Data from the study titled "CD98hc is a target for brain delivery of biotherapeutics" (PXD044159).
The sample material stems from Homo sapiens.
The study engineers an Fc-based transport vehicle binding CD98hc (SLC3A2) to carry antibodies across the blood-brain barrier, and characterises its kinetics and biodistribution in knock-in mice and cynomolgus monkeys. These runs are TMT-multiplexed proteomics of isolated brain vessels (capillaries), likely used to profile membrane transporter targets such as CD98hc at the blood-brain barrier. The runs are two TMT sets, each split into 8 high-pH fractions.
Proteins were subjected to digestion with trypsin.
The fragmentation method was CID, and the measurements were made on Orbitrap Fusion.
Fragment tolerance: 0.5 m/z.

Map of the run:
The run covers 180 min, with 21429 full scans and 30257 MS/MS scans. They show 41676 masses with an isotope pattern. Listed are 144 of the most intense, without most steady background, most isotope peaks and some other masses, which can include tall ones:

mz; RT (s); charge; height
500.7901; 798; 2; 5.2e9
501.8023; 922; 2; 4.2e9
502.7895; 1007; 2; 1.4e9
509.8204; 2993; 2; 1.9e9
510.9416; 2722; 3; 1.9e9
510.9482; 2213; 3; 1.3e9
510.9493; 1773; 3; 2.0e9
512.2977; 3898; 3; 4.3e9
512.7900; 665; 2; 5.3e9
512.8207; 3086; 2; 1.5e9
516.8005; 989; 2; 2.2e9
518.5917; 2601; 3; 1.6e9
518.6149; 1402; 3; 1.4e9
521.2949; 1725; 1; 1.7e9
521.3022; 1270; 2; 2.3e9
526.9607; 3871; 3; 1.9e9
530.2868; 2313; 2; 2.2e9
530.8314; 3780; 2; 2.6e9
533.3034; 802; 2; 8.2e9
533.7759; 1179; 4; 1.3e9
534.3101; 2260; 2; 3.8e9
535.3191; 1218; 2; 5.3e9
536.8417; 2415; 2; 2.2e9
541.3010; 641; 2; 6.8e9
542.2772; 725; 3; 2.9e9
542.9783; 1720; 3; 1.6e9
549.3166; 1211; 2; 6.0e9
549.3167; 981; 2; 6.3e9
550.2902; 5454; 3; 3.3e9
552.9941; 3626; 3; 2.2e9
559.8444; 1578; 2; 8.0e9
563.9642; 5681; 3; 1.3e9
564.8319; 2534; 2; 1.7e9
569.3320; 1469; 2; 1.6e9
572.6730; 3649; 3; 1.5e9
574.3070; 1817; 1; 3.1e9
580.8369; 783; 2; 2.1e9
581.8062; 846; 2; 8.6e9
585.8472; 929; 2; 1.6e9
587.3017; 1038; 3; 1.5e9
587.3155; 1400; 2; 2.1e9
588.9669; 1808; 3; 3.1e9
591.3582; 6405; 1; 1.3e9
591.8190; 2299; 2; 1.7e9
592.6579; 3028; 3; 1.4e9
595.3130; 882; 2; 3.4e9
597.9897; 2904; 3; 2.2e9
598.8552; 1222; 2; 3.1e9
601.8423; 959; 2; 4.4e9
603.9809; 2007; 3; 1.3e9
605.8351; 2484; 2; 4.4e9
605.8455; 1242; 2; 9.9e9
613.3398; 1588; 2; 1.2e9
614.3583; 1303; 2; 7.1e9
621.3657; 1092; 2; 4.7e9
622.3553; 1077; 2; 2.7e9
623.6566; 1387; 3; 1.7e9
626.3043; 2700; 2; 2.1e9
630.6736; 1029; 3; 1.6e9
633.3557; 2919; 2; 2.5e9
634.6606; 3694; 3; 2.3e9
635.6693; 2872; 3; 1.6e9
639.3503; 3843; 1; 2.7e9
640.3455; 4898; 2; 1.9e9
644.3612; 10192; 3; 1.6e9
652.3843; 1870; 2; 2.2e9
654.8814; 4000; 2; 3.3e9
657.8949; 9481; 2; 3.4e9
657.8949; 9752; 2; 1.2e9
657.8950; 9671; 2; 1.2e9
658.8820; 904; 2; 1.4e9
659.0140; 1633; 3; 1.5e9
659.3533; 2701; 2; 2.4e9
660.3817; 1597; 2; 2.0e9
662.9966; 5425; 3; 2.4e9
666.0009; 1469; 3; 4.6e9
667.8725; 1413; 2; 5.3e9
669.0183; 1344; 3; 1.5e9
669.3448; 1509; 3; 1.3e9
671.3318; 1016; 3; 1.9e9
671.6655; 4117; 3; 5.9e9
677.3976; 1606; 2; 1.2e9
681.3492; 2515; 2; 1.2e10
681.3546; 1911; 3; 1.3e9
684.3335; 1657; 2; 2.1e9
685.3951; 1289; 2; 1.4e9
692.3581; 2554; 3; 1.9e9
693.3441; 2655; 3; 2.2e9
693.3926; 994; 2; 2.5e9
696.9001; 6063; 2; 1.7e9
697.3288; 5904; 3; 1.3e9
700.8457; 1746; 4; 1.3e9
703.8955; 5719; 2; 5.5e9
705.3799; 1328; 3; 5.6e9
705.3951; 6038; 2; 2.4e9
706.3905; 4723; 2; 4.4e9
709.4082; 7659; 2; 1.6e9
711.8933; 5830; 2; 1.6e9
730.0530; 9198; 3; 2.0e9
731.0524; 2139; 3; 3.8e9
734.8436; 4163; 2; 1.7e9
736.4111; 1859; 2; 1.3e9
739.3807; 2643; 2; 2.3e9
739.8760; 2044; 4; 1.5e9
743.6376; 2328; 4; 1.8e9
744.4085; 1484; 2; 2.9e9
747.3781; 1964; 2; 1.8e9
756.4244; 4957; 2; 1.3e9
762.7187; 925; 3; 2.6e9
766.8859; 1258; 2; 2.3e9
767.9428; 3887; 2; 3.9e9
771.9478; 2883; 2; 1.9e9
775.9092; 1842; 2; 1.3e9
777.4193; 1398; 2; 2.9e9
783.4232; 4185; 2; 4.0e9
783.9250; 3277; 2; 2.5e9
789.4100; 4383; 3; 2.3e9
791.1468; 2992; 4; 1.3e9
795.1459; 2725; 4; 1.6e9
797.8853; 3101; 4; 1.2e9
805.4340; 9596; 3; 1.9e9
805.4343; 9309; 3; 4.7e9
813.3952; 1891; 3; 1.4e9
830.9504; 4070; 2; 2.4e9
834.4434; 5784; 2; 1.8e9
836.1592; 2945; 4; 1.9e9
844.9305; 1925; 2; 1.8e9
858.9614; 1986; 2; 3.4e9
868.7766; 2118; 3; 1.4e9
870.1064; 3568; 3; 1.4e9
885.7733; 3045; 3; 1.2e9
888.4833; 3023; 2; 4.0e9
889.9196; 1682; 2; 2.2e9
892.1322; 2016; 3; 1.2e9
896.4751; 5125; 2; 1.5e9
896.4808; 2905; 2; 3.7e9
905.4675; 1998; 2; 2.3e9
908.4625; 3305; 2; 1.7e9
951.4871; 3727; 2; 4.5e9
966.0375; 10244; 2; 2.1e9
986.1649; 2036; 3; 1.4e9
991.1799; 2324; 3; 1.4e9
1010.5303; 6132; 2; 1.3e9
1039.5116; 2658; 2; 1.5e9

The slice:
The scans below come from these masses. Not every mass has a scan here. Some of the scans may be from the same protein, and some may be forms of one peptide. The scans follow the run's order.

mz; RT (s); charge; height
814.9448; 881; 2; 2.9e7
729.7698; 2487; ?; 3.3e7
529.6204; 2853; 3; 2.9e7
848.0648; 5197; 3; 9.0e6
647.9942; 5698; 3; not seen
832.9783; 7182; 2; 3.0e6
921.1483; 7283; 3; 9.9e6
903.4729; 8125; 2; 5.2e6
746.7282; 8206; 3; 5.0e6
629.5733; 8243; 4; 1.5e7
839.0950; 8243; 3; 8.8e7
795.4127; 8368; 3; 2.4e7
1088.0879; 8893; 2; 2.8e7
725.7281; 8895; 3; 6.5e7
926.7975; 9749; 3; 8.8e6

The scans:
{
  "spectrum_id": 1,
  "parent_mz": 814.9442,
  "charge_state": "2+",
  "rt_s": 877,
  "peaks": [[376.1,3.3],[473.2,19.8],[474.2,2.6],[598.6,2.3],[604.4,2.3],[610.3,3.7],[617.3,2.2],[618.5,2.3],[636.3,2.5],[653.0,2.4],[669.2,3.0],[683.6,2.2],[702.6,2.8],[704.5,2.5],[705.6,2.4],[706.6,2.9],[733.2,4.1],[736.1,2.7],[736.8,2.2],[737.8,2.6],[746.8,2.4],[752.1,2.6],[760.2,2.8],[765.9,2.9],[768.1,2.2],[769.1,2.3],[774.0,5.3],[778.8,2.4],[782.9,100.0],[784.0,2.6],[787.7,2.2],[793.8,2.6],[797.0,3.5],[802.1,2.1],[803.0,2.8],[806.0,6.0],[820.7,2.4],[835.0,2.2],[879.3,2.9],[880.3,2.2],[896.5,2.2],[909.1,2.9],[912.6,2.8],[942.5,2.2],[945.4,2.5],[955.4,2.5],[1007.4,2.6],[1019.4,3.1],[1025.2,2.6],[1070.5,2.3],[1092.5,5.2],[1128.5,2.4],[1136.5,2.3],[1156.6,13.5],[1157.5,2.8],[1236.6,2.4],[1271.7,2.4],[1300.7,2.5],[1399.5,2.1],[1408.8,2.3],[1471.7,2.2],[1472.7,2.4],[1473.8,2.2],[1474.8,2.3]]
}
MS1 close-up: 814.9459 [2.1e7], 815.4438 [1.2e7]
Top candidate: (+229.16)-VM(+15.99)QEQGTHPK(+229.16)
Assignment confidence: 99%
From: Myosin-9 (MYH9, P35579)
Assigned peaks:
473.2  y2
1156.6  b8
733.2  b4
610.3  y3
376.1  y1
1019.4  b7
879.3  y6-NH3
1157.5  b8 M+1
474.2  y2 M+1
1007.4  y7-H2O
1300.7  y9
1236.6  b9-NH3
1136.5  y8-NH3
604.4  b3
896.5  y6

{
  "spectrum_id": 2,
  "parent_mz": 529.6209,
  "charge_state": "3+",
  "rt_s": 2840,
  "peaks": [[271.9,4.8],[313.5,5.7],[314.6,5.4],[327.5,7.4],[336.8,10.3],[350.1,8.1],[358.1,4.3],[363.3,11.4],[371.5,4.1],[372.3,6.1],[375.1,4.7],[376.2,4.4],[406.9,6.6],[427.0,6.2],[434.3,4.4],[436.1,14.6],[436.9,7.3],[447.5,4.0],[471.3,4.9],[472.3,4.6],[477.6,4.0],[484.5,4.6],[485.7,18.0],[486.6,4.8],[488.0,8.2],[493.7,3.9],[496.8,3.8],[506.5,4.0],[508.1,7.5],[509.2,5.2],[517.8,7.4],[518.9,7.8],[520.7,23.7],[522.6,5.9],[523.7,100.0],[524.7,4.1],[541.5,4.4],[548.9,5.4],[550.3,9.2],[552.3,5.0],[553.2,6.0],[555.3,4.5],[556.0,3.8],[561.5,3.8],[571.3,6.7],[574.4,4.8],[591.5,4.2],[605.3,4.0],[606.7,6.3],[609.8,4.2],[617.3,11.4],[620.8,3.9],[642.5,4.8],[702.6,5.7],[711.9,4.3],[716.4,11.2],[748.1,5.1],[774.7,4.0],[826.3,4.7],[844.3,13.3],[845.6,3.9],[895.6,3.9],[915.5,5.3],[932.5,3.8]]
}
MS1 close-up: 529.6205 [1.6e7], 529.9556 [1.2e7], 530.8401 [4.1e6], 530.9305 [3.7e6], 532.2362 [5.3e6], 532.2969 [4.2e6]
Top candidate: (+229.16)-GFHTAQVELAER
Assignment confidence: 99%
From: Protein Wnt-4 (WNT4, P56705)
Assigned peaks:
523.7  precursor-H2O³⁺
485.7  b7²⁺
436.1  b6²⁺
844.3  y7
617.3  y5
363.3  b5-H2O²⁺
716.4  y6
336.8  b4²⁺
550.3  b8²⁺
488.0  y4
350.1  y6-NH3²⁺ or y6-H2O²⁺
571.3  b3
915.5  y8
375.1  y3
434.3  b2

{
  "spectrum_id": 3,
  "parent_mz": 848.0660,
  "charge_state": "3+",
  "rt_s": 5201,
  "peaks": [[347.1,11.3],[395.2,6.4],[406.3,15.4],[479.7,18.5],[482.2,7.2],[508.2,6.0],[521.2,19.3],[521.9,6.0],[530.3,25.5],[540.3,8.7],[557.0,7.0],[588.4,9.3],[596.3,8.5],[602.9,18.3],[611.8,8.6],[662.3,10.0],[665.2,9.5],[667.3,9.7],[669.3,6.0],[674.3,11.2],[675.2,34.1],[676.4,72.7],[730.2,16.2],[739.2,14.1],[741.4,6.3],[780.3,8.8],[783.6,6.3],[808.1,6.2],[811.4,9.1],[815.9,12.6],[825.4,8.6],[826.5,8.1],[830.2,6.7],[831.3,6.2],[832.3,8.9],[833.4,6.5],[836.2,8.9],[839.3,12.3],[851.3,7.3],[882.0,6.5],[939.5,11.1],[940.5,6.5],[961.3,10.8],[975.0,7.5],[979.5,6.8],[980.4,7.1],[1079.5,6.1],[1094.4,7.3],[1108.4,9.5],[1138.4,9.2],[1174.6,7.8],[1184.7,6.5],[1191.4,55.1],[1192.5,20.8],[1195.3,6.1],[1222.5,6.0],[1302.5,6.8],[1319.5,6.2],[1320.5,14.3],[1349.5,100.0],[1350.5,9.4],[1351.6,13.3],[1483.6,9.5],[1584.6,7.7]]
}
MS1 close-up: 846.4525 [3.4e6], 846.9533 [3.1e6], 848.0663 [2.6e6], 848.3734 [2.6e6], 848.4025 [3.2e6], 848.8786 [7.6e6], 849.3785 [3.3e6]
Top candidate: (+229.16)-AFPEHFTYEPNEADAAQGYR
Assignment confidence: 99%
From: Glycogen [starch] synthase, muscle (GYS1, P13807)
Assigned peaks:
676.4  b9²⁺
1191.4  y11
530.3  b7²⁺
1192.5  y11 M+1
479.7  b6²⁺
406.3  b5²⁺
1320.5  y12
1351.6  b9
674.3  b4
939.5  b14²⁺
665.2  y6
1483.6  y13
811.4  b5
780.3  y7
611.8  b8²⁺
596.3  y11²⁺
1174.6  y11-NH3
1584.6  y14
975.0  b15²⁺
851.3  y8
1094.4  y10
980.4  y9
1302.5  y12-H2O
1184.7  b19²⁺
882.0  b13²⁺
395.2  y3
1222.5  b8

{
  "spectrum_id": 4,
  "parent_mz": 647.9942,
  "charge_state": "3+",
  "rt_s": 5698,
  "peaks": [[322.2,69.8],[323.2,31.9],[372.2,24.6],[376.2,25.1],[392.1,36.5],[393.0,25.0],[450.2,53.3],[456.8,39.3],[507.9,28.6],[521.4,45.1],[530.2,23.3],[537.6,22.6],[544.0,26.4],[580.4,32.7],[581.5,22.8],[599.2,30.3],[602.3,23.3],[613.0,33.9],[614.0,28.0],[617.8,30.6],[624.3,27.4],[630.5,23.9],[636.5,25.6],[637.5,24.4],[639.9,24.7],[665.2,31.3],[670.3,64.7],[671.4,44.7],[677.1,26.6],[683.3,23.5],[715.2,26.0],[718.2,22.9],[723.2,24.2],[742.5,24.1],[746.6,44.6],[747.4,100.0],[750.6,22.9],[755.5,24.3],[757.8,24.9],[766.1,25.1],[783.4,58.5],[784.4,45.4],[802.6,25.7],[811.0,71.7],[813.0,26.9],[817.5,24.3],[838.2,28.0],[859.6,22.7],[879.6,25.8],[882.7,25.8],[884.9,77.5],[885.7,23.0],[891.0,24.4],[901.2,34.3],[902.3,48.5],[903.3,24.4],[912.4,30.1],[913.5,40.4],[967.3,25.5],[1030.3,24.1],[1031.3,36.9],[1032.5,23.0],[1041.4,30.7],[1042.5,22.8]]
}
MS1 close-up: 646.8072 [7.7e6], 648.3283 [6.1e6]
Top candidate: (+229.16)-GAQLAIEEC(+57.02)QYQFR
Assignment confidence: 99%
From: Protein Wnt-4 (WNT4, P56705)
Assigned peaks:
884.9  b13²⁺
811.0  b12²⁺
322.2  y2
670.3  b5
783.4  b6
450.2  y3
521.4  b8²⁺
746.6  b11²⁺
456.8  b7²⁺
901.2  y6
613.0  y4
580.4  y8²⁺
665.2  b10²⁺
1041.4  b8
599.2  b4
912.4  b7
723.2  y5-H2O
1030.3  y7
1042.5  b8 M+1

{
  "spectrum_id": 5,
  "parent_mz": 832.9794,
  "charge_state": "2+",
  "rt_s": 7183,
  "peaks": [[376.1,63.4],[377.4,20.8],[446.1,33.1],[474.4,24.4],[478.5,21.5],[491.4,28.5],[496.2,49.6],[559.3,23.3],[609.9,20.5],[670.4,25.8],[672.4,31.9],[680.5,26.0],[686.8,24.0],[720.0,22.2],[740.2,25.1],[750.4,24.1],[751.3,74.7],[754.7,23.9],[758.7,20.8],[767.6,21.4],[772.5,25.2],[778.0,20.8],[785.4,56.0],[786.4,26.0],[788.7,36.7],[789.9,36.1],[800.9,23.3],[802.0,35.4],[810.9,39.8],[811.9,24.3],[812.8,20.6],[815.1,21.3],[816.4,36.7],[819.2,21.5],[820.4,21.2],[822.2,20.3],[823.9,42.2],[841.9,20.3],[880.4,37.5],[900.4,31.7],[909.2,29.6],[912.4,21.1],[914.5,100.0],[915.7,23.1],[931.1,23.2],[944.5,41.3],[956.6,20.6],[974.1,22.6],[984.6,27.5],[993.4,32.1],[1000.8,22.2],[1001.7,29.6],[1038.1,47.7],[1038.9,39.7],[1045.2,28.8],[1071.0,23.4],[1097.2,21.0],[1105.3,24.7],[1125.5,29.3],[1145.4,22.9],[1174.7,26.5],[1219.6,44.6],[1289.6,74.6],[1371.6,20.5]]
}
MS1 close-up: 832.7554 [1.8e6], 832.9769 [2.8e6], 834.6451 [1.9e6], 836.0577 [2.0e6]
Top candidate: (+229.16)-TDLLLEPYN(+0.98)K(+229.16)
Assignment confidence: 99%
From: Myosin-9 (MYH9, P35579)
Assigned peaks:
914.5  b6
751.3  y4
1289.6  b9
376.1  y1
785.4  b5
1219.6  y8
823.9  precursor-H2O²⁺
880.4  y5
446.1  b2
993.4  y6
672.4  b4
1174.7  b8
786.4  b5 M+1
559.3  b3
915.7  b6 M+1

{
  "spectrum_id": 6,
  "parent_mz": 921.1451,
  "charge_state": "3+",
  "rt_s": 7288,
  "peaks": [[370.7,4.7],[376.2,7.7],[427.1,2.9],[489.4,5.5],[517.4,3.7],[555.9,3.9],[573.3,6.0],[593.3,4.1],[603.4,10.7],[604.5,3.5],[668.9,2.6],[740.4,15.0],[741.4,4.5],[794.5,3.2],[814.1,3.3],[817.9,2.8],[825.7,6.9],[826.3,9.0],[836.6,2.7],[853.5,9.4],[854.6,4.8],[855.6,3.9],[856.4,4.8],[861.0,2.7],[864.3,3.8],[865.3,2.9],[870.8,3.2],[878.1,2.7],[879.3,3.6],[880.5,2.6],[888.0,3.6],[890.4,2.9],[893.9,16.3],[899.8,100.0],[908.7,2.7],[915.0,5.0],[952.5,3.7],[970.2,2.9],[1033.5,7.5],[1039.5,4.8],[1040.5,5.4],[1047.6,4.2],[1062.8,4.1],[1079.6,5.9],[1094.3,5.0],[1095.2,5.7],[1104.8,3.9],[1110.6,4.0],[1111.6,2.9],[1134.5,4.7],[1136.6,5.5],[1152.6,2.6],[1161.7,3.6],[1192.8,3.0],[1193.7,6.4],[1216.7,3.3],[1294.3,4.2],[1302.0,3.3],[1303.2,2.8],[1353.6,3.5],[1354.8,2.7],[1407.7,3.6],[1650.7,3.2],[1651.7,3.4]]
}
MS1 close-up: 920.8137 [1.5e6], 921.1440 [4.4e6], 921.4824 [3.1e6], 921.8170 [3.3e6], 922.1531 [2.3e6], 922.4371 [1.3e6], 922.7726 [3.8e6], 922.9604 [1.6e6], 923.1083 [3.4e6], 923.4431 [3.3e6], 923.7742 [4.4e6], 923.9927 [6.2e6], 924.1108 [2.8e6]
Top candidate: (+229.16)-VEDM(+15.99)AELTC(+57.02)LNEASVLHNLK(+229.16) selected as M+1
Assignment confidence: 50%
Alternatives: (+229.16)-VEDM(+15.99)AELTC(+57.02)LN(+0.98)EASVLHNLK(+229.16) (confidence 35%)
From: Myosin-9 (MYH9, P35579) (or a close relative)
Assigned peaks, taking the likeliest candidate:
740.4  y4
603.4  y3
853.5  y5
826.3  b12²⁺
376.2  y1
1033.5  b7
573.3  b3
1079.6  b17²⁺
489.4  y2
1136.6  b18²⁺
1039.5  y7
854.6  y5 M+1
370.7  y4²⁺
1134.5  b8
741.4  y4 M+1
1110.6  y8
555.9  y8²⁺
952.5  y6
1407.7  b10
604.5  y3 M+1
1651.7  b12 M+1
814.1  y12²⁺
1216.7  y19²⁺
1650.7  b12
1111.6  y8 M+1

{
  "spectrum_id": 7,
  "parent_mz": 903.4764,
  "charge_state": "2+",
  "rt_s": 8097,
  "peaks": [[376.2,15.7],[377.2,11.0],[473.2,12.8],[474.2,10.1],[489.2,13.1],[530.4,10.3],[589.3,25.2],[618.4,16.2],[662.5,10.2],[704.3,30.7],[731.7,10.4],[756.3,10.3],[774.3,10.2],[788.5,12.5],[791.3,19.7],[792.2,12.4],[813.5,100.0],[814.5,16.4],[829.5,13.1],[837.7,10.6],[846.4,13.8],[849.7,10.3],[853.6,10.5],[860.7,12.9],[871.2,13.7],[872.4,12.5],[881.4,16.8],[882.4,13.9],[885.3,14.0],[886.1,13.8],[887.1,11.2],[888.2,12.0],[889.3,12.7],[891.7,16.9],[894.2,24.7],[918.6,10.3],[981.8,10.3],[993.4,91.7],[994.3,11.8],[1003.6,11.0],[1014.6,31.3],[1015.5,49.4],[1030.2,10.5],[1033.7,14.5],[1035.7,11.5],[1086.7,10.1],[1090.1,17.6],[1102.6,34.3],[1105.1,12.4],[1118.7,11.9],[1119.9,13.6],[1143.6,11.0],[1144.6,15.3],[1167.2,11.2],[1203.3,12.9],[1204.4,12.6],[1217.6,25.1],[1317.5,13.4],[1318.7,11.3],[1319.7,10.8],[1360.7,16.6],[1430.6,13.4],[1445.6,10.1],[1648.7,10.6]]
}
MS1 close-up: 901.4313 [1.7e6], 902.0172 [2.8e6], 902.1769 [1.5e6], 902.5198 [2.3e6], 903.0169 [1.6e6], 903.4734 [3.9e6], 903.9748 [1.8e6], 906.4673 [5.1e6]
Top candidate: (+229.16)-MLDDSSDPILTTIR
Assignment confidence: 99%
From: Glycogen [starch] synthase, muscle (GYS1, P13807)
Assigned peaks:
813.5  y7
993.4  b7
1015.5  y9
1102.6  y10
704.3  b4
589.3  b3
1217.6  y11
791.3  b5
814.5  y7 M+1
473.2  y4-NH3
792.2  b5 M+1
994.3  b7 M+1
1445.6  y13

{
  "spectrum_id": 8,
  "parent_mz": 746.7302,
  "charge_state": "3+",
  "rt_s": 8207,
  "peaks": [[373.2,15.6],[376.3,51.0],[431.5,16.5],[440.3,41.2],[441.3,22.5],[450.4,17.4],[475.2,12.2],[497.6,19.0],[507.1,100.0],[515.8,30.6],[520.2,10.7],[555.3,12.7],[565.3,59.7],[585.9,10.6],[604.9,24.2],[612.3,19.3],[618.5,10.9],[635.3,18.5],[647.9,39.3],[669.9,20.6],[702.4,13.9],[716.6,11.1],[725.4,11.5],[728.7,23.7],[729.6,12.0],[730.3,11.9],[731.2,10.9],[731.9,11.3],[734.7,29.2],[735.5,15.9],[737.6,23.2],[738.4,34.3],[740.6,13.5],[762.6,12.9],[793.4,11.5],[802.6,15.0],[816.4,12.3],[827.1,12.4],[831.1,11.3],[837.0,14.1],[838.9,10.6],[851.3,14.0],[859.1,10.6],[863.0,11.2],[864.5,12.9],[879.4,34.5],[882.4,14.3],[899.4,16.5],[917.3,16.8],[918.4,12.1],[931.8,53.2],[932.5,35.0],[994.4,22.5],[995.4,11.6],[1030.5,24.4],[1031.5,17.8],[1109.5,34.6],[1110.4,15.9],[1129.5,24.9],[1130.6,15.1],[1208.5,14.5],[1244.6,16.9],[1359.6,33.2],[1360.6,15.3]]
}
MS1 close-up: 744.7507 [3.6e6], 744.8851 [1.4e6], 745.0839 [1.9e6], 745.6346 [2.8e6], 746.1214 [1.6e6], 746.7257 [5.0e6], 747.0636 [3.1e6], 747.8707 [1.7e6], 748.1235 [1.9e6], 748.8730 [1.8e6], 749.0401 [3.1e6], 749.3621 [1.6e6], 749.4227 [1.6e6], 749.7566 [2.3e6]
Top candidate: (+229.16)-VQEETTLVDDPFQMK(+229.16)
Assignment confidence: 99%
From: Splicing factor C9orf78 (C9orf78, Q9NZ63)
Assigned peaks:
507.1  y2 or b7-H2O²⁺
565.3  b8²⁺
931.8  b14²⁺
376.3  y1
440.3  y5²⁺
1109.5  y7
879.4  y5
1359.6  b10
515.8  b7²⁺
1129.5  b8
1030.5  b7
604.9  y8²⁺
728.7  b11²⁺
994.4  y6
635.3  y3
1031.5  b7 M+1
1244.6  b9
899.4  b6-H2O
1110.4  y7 M+1
1360.6  b10 M+1
1130.6  b8 M+1
802.6  b12²⁺
1208.5  y8
740.6  precursor-H2O³⁺
762.6  y11²⁺
555.3  y7²⁺
827.1  y12²⁺
816.4  b5
995.4  y6 M+1
793.4  b12-H2O²⁺

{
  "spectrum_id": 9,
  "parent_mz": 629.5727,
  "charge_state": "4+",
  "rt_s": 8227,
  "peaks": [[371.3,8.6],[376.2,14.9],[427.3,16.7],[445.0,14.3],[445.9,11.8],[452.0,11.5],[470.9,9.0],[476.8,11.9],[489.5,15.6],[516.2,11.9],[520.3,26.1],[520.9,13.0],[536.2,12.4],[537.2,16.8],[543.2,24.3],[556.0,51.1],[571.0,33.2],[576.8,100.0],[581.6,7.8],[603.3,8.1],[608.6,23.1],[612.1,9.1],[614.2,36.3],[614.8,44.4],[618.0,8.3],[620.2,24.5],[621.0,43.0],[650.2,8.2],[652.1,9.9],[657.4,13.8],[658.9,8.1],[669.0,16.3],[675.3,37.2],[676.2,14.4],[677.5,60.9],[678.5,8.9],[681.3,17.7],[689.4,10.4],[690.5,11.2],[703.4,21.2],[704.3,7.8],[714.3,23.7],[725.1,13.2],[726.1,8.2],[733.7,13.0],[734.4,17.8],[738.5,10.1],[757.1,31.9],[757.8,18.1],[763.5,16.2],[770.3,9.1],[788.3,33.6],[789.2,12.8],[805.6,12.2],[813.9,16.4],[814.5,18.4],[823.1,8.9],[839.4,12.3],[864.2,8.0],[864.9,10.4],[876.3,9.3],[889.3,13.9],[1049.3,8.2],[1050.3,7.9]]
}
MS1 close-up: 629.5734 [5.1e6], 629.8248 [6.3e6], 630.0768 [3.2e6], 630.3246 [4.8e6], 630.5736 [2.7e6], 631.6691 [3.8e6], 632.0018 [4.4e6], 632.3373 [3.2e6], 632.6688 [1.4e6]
Top candidate: VEDMAELTC(+57.02)LNEASVLHNLK(+229.16)
Assignment confidence: 99%
From: Myosin-9 (MYH9, P35579) (or a close relative)
Assigned peaks:
576.8  y13³⁺
677.5  y10²⁺
556.0  y8²⁺
614.8  y14³⁺
675.3  b6
788.3  b7
703.4  b12²⁺
813.9  y12²⁺
489.5  y2
376.2  y1
676.2  b6 M+1
889.3  b8
789.2  b7 M+1
770.3  b7-H2O
1049.3  b9
603.3  y3
581.6  b10²⁺

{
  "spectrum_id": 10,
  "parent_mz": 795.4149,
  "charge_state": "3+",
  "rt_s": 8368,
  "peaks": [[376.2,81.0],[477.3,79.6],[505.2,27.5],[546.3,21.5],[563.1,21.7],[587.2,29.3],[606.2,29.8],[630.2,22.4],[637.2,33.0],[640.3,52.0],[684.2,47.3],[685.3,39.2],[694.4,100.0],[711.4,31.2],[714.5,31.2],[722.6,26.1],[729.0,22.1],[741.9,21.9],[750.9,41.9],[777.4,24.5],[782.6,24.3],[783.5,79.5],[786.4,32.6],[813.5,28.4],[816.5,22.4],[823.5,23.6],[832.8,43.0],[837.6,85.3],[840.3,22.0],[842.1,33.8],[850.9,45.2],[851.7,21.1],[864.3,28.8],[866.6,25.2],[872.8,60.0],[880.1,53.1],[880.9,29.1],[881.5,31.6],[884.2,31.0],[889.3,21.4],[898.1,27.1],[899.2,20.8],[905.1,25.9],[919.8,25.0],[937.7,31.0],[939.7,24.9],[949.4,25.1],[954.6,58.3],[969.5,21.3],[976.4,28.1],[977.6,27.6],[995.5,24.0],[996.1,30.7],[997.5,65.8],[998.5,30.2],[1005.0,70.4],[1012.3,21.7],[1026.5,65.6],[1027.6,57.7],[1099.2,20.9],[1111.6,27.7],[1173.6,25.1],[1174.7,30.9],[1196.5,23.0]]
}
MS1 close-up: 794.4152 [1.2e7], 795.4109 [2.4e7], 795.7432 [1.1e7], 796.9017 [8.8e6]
Top candidate: VTEQLIEAINNGDFEAYTK(+229.16)
Assignment confidence: 90%
From: Calcium/calmodulin-dependent protein kinase type II subunit delta (CAMK2D, Q13557)
Assigned peaks:
694.4  y10²⁺
837.6  b15²⁺
376.2  y1
477.3  y2
1005.0  b18²⁺
997.5  b9
872.8  b16²⁺
954.6  b17²⁺
640.3  y3
684.2  b6
850.9  y13²⁺
750.9  y11²⁺
637.2  y9²⁺
786.4  y12²⁺
711.4  y4
996.1  b18-H2O²⁺
998.5  b9 M+1
813.5  b7
1111.6  b10
777.4  y12-H2O²⁺
840.3  y5
741.9  y11-H2O²⁺
969.5  y6-H2O

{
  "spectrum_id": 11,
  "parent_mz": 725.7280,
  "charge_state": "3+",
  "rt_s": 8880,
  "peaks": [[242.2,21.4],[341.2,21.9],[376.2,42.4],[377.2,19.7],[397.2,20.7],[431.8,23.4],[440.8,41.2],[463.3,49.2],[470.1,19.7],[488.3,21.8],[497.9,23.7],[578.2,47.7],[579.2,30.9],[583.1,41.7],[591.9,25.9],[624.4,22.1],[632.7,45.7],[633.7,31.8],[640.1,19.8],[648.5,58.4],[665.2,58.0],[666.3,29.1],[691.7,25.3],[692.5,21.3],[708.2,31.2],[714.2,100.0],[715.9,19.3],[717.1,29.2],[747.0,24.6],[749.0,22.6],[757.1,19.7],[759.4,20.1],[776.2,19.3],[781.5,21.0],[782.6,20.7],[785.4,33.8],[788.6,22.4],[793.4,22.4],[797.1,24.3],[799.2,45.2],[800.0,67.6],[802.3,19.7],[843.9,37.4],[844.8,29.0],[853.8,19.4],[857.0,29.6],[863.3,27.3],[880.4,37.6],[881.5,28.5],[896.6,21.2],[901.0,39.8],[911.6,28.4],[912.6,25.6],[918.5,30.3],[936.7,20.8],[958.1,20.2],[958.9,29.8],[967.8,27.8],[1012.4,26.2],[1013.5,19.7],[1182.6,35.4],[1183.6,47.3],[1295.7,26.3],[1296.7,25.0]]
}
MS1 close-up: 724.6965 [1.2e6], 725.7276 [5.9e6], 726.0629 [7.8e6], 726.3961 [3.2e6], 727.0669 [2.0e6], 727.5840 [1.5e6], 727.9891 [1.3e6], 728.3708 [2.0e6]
Top candidate: LQVELDNVTGLLSQSDSK(+229.16)
Assignment confidence: 99%
From: Myosin-9 (MYH9, P35579)
Assigned peaks:
648.5  b12²⁺
665.2  y4
463.3  y2
578.2  y3
632.7  y10²⁺
799.2  b15²⁺
376.2  y1
440.8  y6²⁺
880.4  y6
1182.6  b11
857.0  b16²⁺
666.3  y4 M+1
967.8  y16²⁺
863.3  y6-NH3
1295.7  b12
1012.4  b9
591.9  b11²⁺
691.7  b13²⁺
1296.7  b12 M+1
747.0  b14-H2O²⁺
797.1  y13²⁺
497.9  b9-H2O²⁺
793.4  y5
341.2  b3
242.2  b2
397.2  y5²⁺
470.1  b4
1013.5  b9 M+1
853.8  y14²⁺

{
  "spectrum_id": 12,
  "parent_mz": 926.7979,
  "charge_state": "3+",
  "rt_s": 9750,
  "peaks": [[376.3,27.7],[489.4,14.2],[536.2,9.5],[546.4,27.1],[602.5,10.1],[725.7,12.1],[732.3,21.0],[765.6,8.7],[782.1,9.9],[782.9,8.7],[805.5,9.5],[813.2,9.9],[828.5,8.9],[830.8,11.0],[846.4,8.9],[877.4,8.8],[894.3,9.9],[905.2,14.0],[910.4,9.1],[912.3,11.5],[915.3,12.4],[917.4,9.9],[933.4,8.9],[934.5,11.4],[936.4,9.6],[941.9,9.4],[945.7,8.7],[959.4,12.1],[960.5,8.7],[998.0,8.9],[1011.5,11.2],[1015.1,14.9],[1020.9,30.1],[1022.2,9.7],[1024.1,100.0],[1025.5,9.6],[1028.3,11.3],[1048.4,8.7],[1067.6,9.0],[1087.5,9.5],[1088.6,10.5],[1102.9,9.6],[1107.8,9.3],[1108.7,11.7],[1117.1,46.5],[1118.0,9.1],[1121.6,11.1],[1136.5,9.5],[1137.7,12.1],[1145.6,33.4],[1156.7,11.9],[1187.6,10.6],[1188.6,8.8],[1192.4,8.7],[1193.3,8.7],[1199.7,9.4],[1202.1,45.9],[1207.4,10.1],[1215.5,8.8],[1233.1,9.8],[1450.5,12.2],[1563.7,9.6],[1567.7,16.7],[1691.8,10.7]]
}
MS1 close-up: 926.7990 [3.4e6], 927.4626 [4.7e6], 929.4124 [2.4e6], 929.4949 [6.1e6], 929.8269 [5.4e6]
Top candidate: (+229.16)-AAGMNMEEEEELQQNLWGLK(+229.16)
Assignment confidence: 99%
From: Translation initiation factor eIF2B subunit epsilon (EIF2B5, Q13144)
Assigned peaks:
1024.1  b16²⁺
1117.1  b17²⁺
1202.1  b19²⁺
1145.6  b18²⁺
376.3  y1
546.4  y3
732.3  y4
1015.1  b16-H2O²⁺
489.4  y2
1450.5  b11
725.7  b11²⁺
959.4  y6
934.5  b7
1691.8  b13
917.4  b7-NH3
1563.7  b12
805.5  b6
1087.5  y7
1136.5  b18-H2O²⁺
910.4  b14²⁺
846.4  b13²⁺
828.5  y5-NH3
1215.5  y8
1192.4  b9
960.5  y6 M+1

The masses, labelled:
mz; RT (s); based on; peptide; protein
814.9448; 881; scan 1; (+229.16)-VM(+15.99)QEQGTHPK(+229.16); MYH9
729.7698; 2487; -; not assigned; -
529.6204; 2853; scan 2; (+229.16)-GFHTAQVELAER; WNT4
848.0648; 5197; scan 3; (+229.16)-AFPEHFTYEPNEADAAQGYR; GYS1
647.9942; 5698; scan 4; (+229.16)-GAQLAIEEC(+57.02)QYQFR; WNT4
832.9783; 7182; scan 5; (+229.16)-TDLLLEPYN(+0.98)K(+229.16); MYH9
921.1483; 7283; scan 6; (+229.16)-VEDM(+15.99)AELTC(+57.02)LNEASVLHNLK(+229.16) selected as M+1 (uncertain); MYH9 (or a close relative)
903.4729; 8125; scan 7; (+229.16)-MLDDSSDPILTTIR; GYS1
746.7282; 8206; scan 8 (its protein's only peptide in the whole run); (+229.16)-VQEETTLVDDPFQMK(+229.16); C9orf78 (rests on one peptide)
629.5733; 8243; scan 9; VEDMAELTC(+57.02)LNEASVLHNLK(+229.16); MYH9 (or a close relative)
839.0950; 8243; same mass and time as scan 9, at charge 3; VEDMAELTC(+57.02)LNEASVLHNLK(+229.16); MYH9 (or a close relative)
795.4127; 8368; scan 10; VTEQLIEAINNGDFEAYTK(+229.16); CAMK2D
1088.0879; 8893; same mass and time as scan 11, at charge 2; LQVELDNVTGLLSQSDSK(+229.16); MYH9
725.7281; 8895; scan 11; LQVELDNVTGLLSQSDSK(+229.16); MYH9
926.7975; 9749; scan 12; (+229.16)-AAGMNMEEEEELQQNLWGLK(+229.16); EIF2B5

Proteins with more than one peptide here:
- Scans 1, 5, 6, 9 and 11: 4 peptides of Myosin-9 (MYH9, P35579). These scans cover residues 83-102, 290-299, 546-555 and 1278-1295 of its 1960 residues. 1 of the peptides could also come from a close relative.
- Scans 2 and 4: 2 peptides of Protein Wnt-4 (WNT4, P56705). These scans cover residues 70-83 and 314-325 of its 351 residues.
- Scans 3 and 7: 2 peptides of Glycogen [starch] synthase, muscle (GYS1, P13807). These scans cover residues 448-461 and 616-635 of its 737 residues.